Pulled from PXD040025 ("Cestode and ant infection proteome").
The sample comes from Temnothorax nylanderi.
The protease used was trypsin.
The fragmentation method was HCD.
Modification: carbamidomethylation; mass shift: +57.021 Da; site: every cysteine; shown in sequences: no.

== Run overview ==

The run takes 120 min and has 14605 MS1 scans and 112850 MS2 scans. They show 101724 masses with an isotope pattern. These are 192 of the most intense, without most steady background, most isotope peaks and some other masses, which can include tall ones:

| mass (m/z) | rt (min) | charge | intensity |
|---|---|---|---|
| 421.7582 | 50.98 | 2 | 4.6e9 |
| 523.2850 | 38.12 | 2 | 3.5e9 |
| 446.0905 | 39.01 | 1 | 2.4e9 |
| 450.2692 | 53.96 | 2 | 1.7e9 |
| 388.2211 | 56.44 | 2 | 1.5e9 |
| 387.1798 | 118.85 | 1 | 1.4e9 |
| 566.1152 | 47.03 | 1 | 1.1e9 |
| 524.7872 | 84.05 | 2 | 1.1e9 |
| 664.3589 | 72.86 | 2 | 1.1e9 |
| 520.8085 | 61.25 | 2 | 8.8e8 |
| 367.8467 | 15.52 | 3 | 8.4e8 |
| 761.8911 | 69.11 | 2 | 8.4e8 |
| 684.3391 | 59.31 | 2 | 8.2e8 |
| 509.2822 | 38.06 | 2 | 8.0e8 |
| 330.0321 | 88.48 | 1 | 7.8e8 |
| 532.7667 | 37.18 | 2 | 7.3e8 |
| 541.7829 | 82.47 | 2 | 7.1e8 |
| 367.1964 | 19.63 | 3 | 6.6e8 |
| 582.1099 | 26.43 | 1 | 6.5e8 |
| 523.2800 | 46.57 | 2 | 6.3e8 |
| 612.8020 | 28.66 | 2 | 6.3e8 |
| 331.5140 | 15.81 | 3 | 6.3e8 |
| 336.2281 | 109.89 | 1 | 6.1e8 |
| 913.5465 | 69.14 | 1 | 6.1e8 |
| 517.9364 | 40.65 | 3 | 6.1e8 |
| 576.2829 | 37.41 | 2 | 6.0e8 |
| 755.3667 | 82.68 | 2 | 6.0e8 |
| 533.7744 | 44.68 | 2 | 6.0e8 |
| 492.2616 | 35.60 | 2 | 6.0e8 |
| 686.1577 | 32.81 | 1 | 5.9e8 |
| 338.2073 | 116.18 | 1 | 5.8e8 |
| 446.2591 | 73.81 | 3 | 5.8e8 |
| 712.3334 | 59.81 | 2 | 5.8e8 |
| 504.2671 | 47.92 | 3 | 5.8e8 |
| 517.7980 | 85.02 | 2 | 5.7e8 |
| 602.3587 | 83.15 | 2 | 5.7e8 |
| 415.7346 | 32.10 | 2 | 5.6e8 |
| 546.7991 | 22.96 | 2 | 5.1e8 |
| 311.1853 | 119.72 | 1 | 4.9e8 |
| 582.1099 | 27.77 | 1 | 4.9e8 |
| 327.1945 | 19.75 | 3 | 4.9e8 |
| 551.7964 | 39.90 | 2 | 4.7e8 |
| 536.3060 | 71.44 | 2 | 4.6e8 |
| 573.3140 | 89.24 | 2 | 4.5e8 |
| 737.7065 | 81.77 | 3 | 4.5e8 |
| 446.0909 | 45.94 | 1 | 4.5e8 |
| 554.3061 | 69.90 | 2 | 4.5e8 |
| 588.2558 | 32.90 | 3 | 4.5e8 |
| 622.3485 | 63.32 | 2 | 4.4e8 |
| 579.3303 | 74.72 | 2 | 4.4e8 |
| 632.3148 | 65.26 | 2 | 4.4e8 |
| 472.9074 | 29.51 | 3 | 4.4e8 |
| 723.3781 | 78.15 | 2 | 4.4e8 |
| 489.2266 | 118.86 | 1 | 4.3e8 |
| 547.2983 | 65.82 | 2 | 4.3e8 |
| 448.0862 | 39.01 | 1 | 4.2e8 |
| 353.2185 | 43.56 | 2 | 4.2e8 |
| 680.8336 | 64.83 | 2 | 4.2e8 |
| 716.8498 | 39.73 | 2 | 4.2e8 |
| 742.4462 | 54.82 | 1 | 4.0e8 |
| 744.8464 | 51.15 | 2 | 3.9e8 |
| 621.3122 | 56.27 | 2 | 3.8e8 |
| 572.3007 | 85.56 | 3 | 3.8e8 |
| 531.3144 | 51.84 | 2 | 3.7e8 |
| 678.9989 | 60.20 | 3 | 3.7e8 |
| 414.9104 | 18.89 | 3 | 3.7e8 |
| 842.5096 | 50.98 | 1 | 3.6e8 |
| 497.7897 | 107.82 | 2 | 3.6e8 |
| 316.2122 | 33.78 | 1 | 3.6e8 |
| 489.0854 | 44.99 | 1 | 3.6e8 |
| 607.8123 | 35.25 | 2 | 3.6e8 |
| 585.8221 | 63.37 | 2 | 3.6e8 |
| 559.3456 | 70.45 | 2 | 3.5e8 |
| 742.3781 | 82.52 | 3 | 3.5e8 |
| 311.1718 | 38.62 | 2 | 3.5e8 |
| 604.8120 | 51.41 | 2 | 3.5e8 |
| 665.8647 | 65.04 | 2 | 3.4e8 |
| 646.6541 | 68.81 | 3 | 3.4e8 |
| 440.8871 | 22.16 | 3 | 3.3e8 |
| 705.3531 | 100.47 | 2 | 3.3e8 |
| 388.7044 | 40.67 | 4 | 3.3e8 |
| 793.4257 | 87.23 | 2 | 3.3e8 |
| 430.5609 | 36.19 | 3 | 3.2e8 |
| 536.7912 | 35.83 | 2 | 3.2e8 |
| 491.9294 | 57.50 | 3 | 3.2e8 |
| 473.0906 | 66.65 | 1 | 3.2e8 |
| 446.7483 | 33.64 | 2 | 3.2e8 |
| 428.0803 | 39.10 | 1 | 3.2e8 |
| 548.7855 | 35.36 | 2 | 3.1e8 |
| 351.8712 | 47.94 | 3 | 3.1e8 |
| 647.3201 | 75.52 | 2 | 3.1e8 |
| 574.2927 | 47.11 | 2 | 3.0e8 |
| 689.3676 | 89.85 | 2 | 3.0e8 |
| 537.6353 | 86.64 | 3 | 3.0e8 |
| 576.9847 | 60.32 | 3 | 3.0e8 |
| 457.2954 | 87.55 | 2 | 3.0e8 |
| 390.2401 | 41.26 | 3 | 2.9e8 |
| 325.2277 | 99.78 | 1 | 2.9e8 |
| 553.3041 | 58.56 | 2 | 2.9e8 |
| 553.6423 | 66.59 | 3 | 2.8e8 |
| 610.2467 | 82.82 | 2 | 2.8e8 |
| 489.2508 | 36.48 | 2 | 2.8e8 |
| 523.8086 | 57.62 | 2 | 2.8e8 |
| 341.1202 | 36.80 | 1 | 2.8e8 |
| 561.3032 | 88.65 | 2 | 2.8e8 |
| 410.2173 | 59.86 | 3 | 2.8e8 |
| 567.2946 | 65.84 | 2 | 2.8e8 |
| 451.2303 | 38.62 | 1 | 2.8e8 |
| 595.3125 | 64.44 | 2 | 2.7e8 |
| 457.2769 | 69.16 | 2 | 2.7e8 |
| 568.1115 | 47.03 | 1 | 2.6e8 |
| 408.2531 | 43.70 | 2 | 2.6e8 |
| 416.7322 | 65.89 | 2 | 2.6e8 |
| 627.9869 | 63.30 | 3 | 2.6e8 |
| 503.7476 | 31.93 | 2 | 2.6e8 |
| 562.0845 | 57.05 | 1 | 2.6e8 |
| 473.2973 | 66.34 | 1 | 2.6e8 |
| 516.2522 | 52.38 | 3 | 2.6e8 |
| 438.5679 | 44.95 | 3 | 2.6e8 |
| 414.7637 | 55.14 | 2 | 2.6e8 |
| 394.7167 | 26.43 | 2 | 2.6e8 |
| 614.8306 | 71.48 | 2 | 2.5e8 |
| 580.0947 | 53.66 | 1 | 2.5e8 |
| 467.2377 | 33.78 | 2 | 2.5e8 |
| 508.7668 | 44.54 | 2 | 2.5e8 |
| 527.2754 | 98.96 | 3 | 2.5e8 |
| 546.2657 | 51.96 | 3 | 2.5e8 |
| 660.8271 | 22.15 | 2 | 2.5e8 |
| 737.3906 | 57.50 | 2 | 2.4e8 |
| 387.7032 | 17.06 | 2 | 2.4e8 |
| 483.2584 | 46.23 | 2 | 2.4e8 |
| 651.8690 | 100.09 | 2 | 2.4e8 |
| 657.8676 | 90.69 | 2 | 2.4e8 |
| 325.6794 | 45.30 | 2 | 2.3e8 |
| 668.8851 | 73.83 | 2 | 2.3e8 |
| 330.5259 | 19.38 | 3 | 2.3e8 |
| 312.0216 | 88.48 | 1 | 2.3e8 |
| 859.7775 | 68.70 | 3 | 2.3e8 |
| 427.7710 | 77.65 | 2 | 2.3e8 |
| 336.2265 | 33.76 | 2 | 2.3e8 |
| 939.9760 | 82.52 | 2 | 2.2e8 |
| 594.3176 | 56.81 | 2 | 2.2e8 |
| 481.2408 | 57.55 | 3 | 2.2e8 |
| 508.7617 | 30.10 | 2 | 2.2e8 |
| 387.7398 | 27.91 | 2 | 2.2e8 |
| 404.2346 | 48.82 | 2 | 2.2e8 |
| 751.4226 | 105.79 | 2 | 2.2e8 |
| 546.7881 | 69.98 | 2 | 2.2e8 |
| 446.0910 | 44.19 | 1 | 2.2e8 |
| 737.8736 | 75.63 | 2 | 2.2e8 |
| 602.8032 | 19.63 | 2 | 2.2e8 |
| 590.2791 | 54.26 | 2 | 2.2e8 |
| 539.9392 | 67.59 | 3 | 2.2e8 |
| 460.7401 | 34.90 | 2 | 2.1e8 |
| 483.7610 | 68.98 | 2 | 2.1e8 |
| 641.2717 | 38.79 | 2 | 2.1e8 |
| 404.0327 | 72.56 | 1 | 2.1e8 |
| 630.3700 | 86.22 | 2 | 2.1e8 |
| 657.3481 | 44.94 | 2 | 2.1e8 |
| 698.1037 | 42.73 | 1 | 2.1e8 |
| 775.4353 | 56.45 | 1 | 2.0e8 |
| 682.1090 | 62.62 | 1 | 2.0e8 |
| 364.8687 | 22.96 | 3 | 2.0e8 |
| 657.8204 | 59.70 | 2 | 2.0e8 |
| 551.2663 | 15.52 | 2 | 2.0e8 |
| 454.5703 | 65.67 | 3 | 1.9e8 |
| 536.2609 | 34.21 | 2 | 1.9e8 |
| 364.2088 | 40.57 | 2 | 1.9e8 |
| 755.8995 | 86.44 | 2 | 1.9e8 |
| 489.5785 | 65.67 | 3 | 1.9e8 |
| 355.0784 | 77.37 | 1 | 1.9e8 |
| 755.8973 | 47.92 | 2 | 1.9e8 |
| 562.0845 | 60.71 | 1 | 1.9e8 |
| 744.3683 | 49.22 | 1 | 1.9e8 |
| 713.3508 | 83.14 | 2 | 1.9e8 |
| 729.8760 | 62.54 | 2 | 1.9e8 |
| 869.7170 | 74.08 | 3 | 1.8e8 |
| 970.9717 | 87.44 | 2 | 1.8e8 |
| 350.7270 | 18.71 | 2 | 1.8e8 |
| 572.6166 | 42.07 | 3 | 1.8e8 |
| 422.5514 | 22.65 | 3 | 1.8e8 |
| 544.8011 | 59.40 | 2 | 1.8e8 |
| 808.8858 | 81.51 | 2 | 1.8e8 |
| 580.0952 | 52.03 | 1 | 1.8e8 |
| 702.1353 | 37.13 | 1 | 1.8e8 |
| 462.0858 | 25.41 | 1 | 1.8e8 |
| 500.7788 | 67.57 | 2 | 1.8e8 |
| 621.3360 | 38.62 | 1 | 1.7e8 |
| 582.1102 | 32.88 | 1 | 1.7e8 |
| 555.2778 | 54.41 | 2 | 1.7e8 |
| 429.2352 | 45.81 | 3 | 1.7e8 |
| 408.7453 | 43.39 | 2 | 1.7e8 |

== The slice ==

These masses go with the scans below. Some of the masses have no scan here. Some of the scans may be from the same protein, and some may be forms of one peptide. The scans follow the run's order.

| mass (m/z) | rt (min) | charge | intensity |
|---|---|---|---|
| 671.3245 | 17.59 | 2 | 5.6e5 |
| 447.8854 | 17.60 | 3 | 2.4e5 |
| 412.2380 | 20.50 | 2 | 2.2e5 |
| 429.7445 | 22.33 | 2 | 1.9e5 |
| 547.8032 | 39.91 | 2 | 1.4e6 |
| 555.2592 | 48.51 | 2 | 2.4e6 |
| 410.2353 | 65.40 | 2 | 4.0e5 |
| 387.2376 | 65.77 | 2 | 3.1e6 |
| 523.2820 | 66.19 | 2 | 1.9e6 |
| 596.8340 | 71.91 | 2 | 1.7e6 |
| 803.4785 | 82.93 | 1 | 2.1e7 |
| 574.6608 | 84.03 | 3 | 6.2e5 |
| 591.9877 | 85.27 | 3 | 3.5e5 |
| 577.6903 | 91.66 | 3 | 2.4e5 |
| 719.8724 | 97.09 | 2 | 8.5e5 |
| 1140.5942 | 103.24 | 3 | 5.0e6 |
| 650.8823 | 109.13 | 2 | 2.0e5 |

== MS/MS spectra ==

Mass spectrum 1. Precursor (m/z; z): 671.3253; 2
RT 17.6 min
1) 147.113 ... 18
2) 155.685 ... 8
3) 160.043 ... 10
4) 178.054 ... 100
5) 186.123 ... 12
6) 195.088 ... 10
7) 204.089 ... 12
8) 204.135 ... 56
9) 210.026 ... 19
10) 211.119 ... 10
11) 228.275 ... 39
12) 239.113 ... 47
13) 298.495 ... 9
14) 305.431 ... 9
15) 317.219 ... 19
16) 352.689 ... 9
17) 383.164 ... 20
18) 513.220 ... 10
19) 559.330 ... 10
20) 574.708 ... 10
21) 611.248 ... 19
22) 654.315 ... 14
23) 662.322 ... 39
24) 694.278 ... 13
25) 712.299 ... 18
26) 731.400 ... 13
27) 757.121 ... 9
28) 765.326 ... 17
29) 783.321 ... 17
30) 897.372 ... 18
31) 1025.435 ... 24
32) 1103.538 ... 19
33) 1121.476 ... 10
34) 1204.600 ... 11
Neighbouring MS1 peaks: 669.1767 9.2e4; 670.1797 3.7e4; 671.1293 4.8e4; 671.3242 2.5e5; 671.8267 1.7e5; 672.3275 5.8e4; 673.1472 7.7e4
Possible peptides:
#1 HTNEETANQIGK: 99%
From: Short-chain dehydrogenase/reductase 3 (DBV15_10131, A0A4S2L498, Temnothorax longispinosus)
Ions assigned: 204.135 is y2, 239.113 is b2, 662.322 is parent-H2O 2+, 1025.435 is b9, 383.164 is b7-H2O 2+, 611.248 is b5, 317.219 is y3, 1103.538 is y10, 147.113 is y1, 897.372 is b8, 712.299 is b6, 765.326 is b7-H2O, 783.321 is b7, 731.400 is y7, 694.278 is b6-H2O, 186.123 is y2-H2O, 1204.600 is y11, 513.220 is b9 2+, 211.119 is a2, 559.330 is y5, 1121.476 is b10-NH3

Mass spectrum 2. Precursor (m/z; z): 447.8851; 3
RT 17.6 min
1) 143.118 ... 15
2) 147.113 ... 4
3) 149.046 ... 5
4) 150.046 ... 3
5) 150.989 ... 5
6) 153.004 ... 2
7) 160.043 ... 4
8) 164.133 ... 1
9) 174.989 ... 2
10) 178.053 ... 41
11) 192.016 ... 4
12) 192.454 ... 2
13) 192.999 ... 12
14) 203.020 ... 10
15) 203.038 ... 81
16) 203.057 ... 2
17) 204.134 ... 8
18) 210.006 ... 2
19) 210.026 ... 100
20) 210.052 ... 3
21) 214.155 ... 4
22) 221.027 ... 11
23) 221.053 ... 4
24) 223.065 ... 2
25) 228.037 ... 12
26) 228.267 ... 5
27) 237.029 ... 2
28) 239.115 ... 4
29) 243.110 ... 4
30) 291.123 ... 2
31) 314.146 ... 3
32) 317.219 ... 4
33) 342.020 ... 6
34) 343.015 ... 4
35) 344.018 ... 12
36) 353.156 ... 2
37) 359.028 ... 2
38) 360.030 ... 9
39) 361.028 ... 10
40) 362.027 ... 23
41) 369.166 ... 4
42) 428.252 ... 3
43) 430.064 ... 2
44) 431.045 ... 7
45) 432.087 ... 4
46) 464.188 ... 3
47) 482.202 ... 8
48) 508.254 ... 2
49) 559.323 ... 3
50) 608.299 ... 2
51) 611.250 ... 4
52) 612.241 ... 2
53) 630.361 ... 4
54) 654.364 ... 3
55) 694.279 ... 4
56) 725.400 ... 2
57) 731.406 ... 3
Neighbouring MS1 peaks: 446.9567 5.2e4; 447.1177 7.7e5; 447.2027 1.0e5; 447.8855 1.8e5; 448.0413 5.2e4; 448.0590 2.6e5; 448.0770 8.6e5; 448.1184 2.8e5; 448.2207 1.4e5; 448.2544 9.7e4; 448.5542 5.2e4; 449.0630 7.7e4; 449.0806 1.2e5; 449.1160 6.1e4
The same neutral mass as scan 1, in a different charge state and at about the same time. The peaks in common include scan 1's b2, b5, y1, y2, y3, y5 and y7.
Possible peptides:
#1 HTNEETANQIGK: 90%
From: Short-chain dehydrogenase/reductase 3 (DBV15_10131, A0A4S2L498, Temnothorax longispinosus)
Ions assigned: 482.202 is b4, 204.134 is y2, 630.361 is y6, 317.219 is y3, 611.250 is b5, 147.113 is y1, 694.279 is b6-H2O, 239.115 is b2, 559.323 is y5, 731.406 is y7, 428.252 is y4-NH3, 464.188 is b4-H2O, 353.156 is b3

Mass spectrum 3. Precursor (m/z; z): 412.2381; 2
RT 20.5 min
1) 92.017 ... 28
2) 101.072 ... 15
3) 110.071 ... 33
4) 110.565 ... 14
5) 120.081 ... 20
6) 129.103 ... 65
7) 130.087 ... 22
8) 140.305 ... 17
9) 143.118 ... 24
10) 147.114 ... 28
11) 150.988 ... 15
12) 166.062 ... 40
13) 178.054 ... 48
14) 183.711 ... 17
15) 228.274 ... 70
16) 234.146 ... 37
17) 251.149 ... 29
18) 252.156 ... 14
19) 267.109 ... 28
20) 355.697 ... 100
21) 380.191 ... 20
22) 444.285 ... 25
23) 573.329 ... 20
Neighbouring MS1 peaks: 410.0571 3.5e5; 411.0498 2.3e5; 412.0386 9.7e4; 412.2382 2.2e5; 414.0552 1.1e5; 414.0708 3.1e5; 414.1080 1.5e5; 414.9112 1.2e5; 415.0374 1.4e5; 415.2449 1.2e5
Possible peptides:
#1 IHEPISK: 98%
From: Uncharacterized protein LOC112457459 (LOC112457459, A0A6J1Q4B8, Temnothorax curvispinosus)
Ions assigned: 355.697 is y6 2+, 129.103 is y1-H2O, 234.146 is y2, 110.071 is Imm-H, 251.149 is b2, 267.109 is internal HE, 147.114 is y1, 444.285 is y4, 130.087 is y1-NH3, 573.329 is y5, 380.191 is b3

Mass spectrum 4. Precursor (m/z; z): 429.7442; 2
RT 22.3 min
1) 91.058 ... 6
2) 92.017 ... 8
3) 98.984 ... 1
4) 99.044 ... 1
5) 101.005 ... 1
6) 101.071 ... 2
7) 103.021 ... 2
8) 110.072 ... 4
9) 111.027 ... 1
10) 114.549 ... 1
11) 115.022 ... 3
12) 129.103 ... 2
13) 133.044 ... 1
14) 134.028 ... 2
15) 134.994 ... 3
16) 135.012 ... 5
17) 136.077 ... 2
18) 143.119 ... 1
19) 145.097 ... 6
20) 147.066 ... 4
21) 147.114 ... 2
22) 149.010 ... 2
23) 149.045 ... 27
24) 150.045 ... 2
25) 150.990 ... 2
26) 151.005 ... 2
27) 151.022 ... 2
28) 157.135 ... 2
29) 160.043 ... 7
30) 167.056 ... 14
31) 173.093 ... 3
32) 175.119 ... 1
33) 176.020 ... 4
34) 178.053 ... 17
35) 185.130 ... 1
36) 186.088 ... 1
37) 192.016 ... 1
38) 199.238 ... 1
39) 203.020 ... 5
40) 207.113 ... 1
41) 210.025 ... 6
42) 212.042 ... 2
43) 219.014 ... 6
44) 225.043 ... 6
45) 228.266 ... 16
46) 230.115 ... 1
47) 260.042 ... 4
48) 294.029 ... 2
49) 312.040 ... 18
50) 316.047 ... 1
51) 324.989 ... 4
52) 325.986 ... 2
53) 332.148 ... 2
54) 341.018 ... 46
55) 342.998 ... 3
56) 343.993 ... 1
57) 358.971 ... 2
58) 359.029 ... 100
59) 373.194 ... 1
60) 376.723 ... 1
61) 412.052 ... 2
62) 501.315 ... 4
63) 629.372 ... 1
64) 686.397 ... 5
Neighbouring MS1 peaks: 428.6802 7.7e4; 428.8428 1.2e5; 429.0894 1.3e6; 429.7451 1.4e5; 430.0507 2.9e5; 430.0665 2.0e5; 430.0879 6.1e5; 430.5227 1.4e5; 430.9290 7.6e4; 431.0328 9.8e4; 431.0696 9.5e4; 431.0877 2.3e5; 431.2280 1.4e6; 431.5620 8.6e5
Possible peptides:
#1 TAGQAALAR: 90%
From: UBX domain-containing protein 6 (LOC112452626, A0A6J1PH59, Temnothorax curvispinosus)
Ions assigned: 145.097 is a2, 686.397 is y7, 501.315 is y5, 173.093 is b2, 101.071 is Imm-Q, 175.119 is y1, 629.372 is y6, 230.115 is b3

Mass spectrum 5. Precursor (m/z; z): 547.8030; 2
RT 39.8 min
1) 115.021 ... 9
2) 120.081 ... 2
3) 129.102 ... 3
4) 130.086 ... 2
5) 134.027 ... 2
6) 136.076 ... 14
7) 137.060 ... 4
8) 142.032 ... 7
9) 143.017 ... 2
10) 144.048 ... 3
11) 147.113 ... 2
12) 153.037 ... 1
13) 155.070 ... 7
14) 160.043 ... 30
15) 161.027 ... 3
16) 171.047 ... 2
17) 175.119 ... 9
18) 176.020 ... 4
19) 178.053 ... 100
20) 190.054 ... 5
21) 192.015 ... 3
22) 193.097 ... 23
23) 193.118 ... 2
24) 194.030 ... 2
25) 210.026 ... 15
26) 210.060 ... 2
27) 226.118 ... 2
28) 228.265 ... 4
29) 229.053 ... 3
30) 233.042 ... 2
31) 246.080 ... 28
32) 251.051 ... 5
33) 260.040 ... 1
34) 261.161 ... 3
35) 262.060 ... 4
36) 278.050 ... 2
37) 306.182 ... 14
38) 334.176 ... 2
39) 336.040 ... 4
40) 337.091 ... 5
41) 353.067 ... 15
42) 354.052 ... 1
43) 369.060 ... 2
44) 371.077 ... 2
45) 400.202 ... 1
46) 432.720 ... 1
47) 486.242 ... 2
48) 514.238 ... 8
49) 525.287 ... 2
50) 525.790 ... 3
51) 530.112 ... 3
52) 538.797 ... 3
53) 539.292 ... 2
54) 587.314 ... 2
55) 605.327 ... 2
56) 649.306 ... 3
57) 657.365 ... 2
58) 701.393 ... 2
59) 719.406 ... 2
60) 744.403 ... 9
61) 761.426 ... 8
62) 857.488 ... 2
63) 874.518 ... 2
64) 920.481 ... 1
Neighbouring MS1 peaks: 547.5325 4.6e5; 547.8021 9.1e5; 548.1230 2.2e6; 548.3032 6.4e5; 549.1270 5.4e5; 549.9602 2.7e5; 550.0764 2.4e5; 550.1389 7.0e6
Possible peptides: unassigned

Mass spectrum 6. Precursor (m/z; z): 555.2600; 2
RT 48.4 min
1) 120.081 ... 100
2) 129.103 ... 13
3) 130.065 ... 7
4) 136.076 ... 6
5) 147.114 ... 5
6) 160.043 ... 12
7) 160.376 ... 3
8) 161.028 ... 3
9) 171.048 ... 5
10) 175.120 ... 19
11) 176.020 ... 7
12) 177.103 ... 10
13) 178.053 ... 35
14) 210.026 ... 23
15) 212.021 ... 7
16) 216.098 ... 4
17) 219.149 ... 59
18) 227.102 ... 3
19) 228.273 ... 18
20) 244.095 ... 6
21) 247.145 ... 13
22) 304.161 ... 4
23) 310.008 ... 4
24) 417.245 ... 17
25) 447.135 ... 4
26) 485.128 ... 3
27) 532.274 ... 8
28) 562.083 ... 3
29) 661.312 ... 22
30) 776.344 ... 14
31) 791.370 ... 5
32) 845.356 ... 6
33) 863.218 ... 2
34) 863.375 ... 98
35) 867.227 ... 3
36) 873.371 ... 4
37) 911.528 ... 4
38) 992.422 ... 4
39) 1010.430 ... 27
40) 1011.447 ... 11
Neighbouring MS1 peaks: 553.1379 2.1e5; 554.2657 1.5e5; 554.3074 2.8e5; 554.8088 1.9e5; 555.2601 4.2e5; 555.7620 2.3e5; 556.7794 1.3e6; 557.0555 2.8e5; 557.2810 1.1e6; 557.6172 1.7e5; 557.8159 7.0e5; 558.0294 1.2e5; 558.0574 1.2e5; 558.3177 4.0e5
Possible peptides:
#1 VFSDEDLER: 99%
From: Spermidine synthase (LOC112451632, A0A6J1PCM1, Temnothorax curvispinosus)
Ions assigned: 120.081 is Imm-F, 863.375 is y7, 219.149 is a2, 1010.430 is y8, 661.312 is y5, 175.120 is y1, 417.245 is y3, 776.344 is y6, 247.145 is b2, 532.274 is y4, 845.356 is y7-H2O, 447.135 is internal SDED, 992.422 is y8-H2O, 304.161 is y2

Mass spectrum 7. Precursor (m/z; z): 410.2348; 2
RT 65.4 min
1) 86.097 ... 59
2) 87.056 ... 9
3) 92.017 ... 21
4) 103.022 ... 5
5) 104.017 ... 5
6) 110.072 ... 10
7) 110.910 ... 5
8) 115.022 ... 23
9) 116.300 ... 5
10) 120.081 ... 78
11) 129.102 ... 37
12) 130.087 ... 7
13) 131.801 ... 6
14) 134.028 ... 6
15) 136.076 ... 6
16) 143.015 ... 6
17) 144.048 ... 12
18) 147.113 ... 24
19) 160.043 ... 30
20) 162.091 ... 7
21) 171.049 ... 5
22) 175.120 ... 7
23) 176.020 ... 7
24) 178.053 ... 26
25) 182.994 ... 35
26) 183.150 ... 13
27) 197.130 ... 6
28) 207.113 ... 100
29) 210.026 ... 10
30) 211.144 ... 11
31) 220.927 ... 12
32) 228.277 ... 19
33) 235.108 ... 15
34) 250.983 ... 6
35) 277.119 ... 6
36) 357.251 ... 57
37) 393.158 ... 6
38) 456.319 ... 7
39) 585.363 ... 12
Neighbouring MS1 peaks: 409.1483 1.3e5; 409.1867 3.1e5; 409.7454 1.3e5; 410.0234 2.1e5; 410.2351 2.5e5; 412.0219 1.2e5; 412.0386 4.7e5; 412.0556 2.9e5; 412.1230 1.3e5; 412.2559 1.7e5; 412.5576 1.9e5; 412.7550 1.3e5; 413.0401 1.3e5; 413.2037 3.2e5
Possible peptides:
#1 SFEVPIK: 90%
From: Minor histocompatibility antigen H13 (LOC112464892, A0A6J1R4Y5, Temnothorax curvispinosus)
Ions assigned: 207.113 is a2, 120.081 is Imm-F, 86.097 is Imm-L/I, 357.251 is y3, 129.102 is y1-H2O, 147.113 is y1, 235.108 is b2, 183.150 is internal PI-CO, 585.363 is y5, 211.144 is internal PI, 130.087 is y1-NH3, 456.319 is y4, 197.130 is internal VP, 277.119 is internal FE

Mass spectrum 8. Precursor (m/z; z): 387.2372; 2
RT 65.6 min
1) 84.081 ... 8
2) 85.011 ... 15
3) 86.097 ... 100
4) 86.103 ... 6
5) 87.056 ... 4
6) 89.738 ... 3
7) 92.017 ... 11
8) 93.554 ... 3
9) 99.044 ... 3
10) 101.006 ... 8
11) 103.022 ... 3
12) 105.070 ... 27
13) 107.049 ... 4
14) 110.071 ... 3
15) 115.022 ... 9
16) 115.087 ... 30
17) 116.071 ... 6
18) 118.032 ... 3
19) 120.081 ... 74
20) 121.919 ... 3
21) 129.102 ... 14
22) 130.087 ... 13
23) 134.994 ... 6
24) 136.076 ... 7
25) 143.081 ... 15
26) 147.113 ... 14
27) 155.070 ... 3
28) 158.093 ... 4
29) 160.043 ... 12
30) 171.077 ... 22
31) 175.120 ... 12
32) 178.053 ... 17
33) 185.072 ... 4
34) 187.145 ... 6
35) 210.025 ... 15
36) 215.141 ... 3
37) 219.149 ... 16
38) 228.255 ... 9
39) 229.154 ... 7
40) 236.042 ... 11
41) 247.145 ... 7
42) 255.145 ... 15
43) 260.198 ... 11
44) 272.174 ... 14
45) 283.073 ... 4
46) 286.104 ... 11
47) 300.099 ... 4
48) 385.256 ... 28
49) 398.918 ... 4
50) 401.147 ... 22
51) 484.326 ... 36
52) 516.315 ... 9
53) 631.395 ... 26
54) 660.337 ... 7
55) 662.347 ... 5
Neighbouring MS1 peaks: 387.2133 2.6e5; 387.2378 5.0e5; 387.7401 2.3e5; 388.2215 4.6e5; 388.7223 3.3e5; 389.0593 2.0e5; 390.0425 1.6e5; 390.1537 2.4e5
Possible peptides:
#1 AAFVLPR: 98%
From: Spermidine synthase (LOC112451632, A0A6J1PCM1, Temnothorax curvispinosus)
Ions assigned: 86.097 is Imm-L/I, 120.081 is Imm-F, 484.326 is y4, 115.087 is a2, 385.256 is y3, 631.395 is y5, 219.149 is internal FV-CO, 255.145 is y2-NH3, 143.081 is b2, 272.174 is y2, 175.120 is y1, 247.145 is internal FV, 158.093 is y1-NH3

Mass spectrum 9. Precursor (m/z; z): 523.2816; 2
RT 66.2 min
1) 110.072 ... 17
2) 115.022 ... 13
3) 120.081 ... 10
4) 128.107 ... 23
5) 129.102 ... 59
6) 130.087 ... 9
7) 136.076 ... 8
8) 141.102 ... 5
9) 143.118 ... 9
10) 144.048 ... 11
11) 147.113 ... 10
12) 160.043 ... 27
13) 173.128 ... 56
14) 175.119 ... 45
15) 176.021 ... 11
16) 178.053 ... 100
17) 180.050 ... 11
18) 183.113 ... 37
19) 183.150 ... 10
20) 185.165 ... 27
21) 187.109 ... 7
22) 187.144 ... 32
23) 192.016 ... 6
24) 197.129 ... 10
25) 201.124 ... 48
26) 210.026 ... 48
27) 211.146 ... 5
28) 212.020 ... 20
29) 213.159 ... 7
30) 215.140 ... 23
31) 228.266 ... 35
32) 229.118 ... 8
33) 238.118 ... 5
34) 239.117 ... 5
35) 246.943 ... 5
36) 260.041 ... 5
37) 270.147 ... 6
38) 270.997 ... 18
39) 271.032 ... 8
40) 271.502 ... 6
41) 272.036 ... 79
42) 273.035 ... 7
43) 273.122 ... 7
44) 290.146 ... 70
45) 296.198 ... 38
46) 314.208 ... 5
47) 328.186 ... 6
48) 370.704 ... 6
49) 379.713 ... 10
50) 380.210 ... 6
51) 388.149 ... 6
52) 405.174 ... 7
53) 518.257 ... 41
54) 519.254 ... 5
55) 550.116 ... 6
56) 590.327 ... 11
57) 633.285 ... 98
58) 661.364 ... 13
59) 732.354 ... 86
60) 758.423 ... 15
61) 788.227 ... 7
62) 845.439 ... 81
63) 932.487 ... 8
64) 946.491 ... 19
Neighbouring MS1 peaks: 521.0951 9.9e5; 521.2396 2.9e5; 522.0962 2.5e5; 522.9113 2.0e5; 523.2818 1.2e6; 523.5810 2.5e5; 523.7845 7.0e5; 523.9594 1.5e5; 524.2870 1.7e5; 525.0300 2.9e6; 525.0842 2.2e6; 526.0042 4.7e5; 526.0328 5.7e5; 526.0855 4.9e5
Possible peptides:
#1 VTLVDIDDR: 99%
From: Spermidine synthase (LOC112451632, A0A6J1PCM1, Temnothorax curvispinosus)
Ions assigned: 633.285 is y5, 732.354 is y6, 845.439 is y7, 290.146 is y2, 173.128 is a2, 201.124 is b2, 175.119 is y1, 518.257 is y4, 296.198 is b3-H2O, 183.113 is b2-H2O, 187.144 is internal TL-CO, 185.165 is internal LV-CO, 215.140 is internal TL, 946.491 is y8, 197.129 is internal TL-H2O, 229.118 is internal DI, 405.174 is y3, 273.122 is y2-NH3, 213.159 is internal LV, 328.186 is internal LVD, 388.149 is y3-NH3, 314.208 is b3

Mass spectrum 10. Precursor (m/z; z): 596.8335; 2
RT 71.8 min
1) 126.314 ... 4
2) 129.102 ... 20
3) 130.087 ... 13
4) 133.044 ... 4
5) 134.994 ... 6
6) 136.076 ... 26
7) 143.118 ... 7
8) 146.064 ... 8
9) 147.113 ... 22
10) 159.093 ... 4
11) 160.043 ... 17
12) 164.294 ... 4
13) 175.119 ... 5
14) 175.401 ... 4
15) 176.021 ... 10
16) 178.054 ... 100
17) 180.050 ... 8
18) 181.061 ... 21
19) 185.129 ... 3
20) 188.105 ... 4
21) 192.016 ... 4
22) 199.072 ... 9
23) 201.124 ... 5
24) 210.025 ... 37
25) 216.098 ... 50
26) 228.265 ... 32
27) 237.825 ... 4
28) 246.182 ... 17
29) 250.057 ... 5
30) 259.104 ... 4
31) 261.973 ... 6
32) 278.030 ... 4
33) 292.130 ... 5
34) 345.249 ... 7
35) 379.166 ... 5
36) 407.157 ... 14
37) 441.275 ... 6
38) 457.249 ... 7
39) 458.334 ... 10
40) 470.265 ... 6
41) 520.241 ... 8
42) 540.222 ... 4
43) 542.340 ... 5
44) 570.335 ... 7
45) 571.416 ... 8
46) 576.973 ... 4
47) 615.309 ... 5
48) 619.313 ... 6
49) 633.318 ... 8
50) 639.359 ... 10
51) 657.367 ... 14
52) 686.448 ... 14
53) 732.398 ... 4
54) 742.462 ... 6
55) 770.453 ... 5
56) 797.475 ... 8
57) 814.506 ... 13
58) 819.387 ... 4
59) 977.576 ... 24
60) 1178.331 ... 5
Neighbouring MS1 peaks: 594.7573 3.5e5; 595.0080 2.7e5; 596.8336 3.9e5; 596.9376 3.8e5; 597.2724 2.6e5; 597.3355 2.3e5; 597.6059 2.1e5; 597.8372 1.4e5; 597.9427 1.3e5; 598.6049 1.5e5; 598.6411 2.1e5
Possible peptides:
#1 SQYQDILVVK: 99%
From: Spermidine synthase (LOC112451632, A0A6J1PCM1, Temnothorax curvispinosus)
Ions assigned: 216.098 is b2, 136.076 is Imm-Y, 977.576 is y8, 147.113 is y1, 129.102 is y1-H2O, 246.182 is y2, 686.448 is y6, 407.157 is internal YQD, 814.506 is y7, 130.087 is y1-NH3, 458.334 is y4, 199.072 is b2-NH3, 797.475 is y7-NH3, 520.241 is internal YQDI, 571.416 is y5, 345.249 is y3, 470.265 is internal QDIL, 441.275 is internal DILV, 379.166 is b3, 188.105 is a2

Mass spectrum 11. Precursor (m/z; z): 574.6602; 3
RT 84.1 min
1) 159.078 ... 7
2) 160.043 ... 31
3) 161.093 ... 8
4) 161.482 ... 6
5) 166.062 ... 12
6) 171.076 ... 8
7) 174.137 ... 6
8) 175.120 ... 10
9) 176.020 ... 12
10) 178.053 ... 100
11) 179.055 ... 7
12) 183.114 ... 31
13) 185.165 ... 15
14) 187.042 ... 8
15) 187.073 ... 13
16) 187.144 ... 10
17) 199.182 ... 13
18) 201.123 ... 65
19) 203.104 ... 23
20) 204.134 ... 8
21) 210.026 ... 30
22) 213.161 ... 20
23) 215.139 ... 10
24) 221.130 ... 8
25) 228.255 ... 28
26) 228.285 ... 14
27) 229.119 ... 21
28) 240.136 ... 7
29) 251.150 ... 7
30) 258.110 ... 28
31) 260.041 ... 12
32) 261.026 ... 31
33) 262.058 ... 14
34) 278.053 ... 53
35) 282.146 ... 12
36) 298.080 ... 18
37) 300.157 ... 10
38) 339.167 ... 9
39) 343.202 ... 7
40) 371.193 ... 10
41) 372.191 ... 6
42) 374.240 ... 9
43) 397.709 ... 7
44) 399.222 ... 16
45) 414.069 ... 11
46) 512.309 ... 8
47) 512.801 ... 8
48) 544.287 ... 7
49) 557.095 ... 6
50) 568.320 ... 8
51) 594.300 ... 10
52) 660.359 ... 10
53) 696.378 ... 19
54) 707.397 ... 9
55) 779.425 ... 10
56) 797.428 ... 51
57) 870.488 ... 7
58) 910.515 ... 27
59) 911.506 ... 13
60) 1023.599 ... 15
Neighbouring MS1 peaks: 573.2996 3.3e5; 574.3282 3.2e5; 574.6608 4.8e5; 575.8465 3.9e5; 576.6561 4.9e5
Possible peptides:
#1 EVAGEIVLITGAGHGIGK via the M+1 peak: 99%
From: Short-chain dehydrogenase/reductase 3 (DBV15_10131, A0A4S2L498, Temnothorax longispinosus)
Ions assigned: 201.123 is a2, 797.428 is y9, 258.110 is internal AGE, 910.515 is y10, 229.119 is b2, 696.378 is y8, 399.222 is y9 2+, 1023.599 is y11, 282.146 is b3-H2O, 371.193 is internal AGEI, 779.425 is y9-H2O, 300.157 is b3, 374.240 is y4, 339.167 is b4-H2O, 568.320 is y6, 204.134 is y2, 512.309 is y11 2+, 343.202 is internal ITGA

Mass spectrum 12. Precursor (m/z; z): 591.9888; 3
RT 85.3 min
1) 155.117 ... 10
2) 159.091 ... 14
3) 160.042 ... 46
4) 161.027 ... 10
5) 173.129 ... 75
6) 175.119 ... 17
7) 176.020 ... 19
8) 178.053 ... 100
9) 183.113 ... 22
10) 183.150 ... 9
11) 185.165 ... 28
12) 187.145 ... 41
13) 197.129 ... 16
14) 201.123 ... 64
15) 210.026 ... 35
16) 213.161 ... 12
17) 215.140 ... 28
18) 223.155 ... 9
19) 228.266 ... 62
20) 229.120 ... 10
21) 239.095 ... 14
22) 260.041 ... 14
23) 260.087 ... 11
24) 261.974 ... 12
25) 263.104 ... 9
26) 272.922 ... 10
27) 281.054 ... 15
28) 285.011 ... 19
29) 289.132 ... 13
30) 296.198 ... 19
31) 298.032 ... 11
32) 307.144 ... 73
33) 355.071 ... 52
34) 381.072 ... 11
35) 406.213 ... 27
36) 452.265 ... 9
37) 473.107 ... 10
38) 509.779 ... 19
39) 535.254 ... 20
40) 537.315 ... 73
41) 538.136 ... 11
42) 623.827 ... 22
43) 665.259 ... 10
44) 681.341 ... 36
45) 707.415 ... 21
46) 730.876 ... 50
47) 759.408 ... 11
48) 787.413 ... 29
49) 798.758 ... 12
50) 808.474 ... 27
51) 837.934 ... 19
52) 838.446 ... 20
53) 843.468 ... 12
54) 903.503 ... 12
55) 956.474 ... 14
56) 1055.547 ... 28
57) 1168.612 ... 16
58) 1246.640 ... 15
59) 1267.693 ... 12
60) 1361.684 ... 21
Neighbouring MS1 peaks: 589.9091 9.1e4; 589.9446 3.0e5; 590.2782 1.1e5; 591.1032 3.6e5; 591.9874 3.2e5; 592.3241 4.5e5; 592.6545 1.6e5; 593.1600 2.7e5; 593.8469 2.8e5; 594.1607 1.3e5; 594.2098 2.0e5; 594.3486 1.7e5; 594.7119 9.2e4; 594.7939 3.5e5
Against scan 9, this peptide measures about 728.40 Da heavier. Shared peaks include that scan's b2. Shifted by that mass: that scan's y1 to 903.503 (y7 here), y4 to 1246.640 (y10 here), y5 to 1361.684 (y11 here).
Possible peptides:
#1 VTLVDIDDRVIEVCK: 99%
From: Spermidine synthase (LOC112451632, A0A6J1PCM1, Temnothorax curvispinosus)
Ions assigned: 173.129 is a2, 307.144 is y2, 201.123 is b2, 730.876 is y12 2+, 681.341 is y11 2+, 787.413 is y13 2+, 406.213 is y3, 623.827 is y10 2+, 183.113 is b2-H2O, 1361.684 is y11, 535.254 is y4, 509.779 is y8 2+, 296.198 is b3-H2O, 837.934 is y14 2+, 1246.640 is y10, 289.132 is y2-H2O, 903.503 is y7, 452.265 is y7 2+

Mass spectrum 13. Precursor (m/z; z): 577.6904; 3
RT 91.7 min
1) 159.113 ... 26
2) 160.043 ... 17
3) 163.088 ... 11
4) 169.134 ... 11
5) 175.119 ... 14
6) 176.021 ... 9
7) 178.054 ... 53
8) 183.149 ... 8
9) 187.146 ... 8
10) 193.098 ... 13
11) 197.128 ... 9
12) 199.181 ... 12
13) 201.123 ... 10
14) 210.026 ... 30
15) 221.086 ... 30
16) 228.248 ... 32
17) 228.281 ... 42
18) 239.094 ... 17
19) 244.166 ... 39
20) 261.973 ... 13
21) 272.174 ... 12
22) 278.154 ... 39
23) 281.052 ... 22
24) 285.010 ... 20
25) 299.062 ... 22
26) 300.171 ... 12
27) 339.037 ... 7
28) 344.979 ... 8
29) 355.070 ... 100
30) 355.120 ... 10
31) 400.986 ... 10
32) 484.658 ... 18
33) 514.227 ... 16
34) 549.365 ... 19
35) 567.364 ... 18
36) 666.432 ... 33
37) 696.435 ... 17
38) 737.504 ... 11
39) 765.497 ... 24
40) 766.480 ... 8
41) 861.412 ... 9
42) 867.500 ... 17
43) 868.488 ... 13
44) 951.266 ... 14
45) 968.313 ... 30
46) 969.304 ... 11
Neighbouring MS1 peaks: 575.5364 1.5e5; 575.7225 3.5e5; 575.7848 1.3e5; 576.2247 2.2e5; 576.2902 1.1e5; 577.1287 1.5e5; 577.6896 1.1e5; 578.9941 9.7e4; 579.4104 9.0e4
Possible peptides:
#1 RLPVTVVVGNPIELPK: 85%
From: Acyltransferase (LOC112461740, A0A6J1QQQ4, Temnothorax curvispinosus)
Ions assigned: 244.166 is y2, 666.432 is b6, 765.497 is b7, 567.364 is b5, 696.435 is y6, 867.500 is y8, 175.119 is b3-H2O 2+, 737.504 is a7

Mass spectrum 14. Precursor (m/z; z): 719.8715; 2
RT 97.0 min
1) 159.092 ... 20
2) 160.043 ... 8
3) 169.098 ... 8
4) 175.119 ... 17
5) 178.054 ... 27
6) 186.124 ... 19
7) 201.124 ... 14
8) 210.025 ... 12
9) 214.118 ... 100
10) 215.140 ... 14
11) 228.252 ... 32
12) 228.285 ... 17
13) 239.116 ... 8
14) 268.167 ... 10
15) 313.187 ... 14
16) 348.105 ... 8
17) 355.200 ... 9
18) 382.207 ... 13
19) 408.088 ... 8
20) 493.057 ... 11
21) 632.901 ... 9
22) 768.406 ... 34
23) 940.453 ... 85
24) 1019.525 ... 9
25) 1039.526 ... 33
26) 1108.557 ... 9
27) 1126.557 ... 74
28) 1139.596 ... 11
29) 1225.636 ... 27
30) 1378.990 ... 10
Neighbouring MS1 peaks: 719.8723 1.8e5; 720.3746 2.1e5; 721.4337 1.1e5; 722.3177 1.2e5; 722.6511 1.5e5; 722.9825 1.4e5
Possible peptides:
#1 VNVSVGDGFEFLR: 99%
From: Spermidine synthase (LOC112451632, A0A6J1PCM1, Temnothorax curvispinosus)
Ions assigned: 214.118 is b2, 940.453 is y8, 1126.557 is y10, 768.406 is y6, 1039.526 is y9, 1225.636 is y11, 186.124 is a2, 175.119 is y1, 313.187 is b3, 382.207 is b4-H2O

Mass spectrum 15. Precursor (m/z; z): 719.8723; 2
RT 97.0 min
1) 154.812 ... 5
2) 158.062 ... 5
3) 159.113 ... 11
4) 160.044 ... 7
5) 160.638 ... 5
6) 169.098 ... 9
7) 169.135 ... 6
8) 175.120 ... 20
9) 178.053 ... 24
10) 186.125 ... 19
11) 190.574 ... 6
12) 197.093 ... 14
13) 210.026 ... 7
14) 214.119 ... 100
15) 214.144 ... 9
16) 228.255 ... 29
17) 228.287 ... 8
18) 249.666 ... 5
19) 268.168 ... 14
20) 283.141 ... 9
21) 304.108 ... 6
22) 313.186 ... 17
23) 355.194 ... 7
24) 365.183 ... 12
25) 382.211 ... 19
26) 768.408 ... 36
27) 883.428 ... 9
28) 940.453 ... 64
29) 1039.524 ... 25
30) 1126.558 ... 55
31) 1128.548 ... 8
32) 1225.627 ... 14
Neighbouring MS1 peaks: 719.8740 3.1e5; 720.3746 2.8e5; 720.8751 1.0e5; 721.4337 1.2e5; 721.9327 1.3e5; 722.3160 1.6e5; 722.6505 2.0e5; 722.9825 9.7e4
The same precursor as scan 14 and at about the same time. Recurring here: that scan's b2, b3, y1, y6, y8, y9, y10 and y11.
Possible peptides:
#1 VNVSVGDGFEFLR: 99%
From: Spermidine synthase (LOC112451632, A0A6J1PCM1, Temnothorax curvispinosus)
Ions assigned: 214.119 is b2, 940.453 is y8, 1126.558 is y10, 768.408 is y6, 1039.524 is y9, 175.120 is y1, 382.211 is b4-H2O, 186.125 is a2, 313.186 is b3, 197.093 is b2-NH3, 1225.627 is y11, 883.428 is y7

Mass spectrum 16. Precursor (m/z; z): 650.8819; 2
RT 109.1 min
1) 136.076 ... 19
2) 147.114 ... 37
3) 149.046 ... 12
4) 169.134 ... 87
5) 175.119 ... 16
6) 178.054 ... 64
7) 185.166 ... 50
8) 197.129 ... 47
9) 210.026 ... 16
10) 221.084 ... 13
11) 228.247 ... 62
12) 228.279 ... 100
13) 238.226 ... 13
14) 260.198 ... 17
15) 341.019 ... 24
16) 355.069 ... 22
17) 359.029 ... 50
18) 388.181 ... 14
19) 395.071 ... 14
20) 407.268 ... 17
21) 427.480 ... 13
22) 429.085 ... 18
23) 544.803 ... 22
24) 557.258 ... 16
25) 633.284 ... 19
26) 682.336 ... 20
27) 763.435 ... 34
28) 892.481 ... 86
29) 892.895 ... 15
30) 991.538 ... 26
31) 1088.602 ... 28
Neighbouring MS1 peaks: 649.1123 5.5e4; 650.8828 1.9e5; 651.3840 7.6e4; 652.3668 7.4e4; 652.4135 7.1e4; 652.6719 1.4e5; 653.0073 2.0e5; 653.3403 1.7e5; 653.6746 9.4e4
Possible peptides:
#1 VLPVEGALDFLK: 98%
From: UBX domain-containing protein 6 (LOC112452626, A0A6J1PH59, Temnothorax curvispinosus)
Ions assigned: 892.481 is y8, 185.166 is a2, 147.114 is y1, 763.435 is y7, 1088.602 is y10, 991.538 is y9, 544.803 is y10 2+, 260.198 is y2, 407.268 is y3

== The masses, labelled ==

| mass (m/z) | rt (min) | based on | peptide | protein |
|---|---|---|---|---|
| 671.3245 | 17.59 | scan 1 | HTNEETANQIGK | Short-chain dehydrogenase/reductase 3 (A0A4S2L498) |
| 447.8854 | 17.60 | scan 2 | HTNEETANQIGK | Short-chain dehydrogenase/reductase 3 (A0A4S2L498) |
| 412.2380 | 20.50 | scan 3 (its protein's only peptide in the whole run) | IHEPISK | Uncharacterized protein LOC112457459 (A0A6J1Q4B8) (rests on one peptide) |
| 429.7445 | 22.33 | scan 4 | TAGQAALAR | UBX domain-containing protein 6 (A0A6J1PH59) |
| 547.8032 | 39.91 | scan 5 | not assigned | - |
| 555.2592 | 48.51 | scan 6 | VFSDEDLER | Spermidine synthase (A0A6J1PCM1) |
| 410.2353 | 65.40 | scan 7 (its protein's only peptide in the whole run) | SFEVPIK | Minor histocompatibility antigen H13 (A0A6J1R4Y5) (rests on one peptide) |
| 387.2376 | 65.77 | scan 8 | AAFVLPR | Spermidine synthase (A0A6J1PCM1) |
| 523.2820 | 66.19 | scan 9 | VTLVDIDDR | Spermidine synthase (A0A6J1PCM1) |
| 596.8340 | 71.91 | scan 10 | SQYQDILVVK | Spermidine synthase (A0A6J1PCM1) |
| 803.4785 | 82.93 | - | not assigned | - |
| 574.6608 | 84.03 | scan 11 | EVAGEIVLITGAGHGIGK via the M+1 peak | Short-chain dehydrogenase/reductase 3 (A0A4S2L498) |
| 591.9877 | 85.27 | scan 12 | VTLVDIDDRVIEVCK | Spermidine synthase (A0A6J1PCM1) |
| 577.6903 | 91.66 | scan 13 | RLPVTVVVGNPIELPK | Acyltransferase (A0A6J1QQQ4) |
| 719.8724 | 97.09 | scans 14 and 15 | VNVSVGDGFEFLR | Spermidine synthase (A0A6J1PCM1) |
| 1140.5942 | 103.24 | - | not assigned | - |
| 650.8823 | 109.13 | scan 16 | VLPVEGALDFLK | UBX domain-containing protein 6 (A0A6J1PH59) |

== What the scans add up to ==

- Scans 1, 2 and 11: 2 peptides of Short-chain dehydrogenase/reductase 3 (DBV15_10131, A0A4S2L498, Temnothorax longispinosus). These scans cover residues 643-660 and 681-692 of its 838 residues.
- Scans 4 and 16: 2 peptides of UBX domain-containing protein 6 (LOC112452626, A0A6J1PH59, Temnothorax curvispinosus). These scans cover residues 55-63 and 214-225 of its 438 residues.
- Scans 6, 8, 9, 10, 12, 14 and 15: 6 peptides of Spermidine synthase (LOC112451632, A0A6J1PCM1, Temnothorax curvispinosus). These scans cover residues 34-43, 108-122, 137-149, 253-261 and 274-280 of its 289 residues.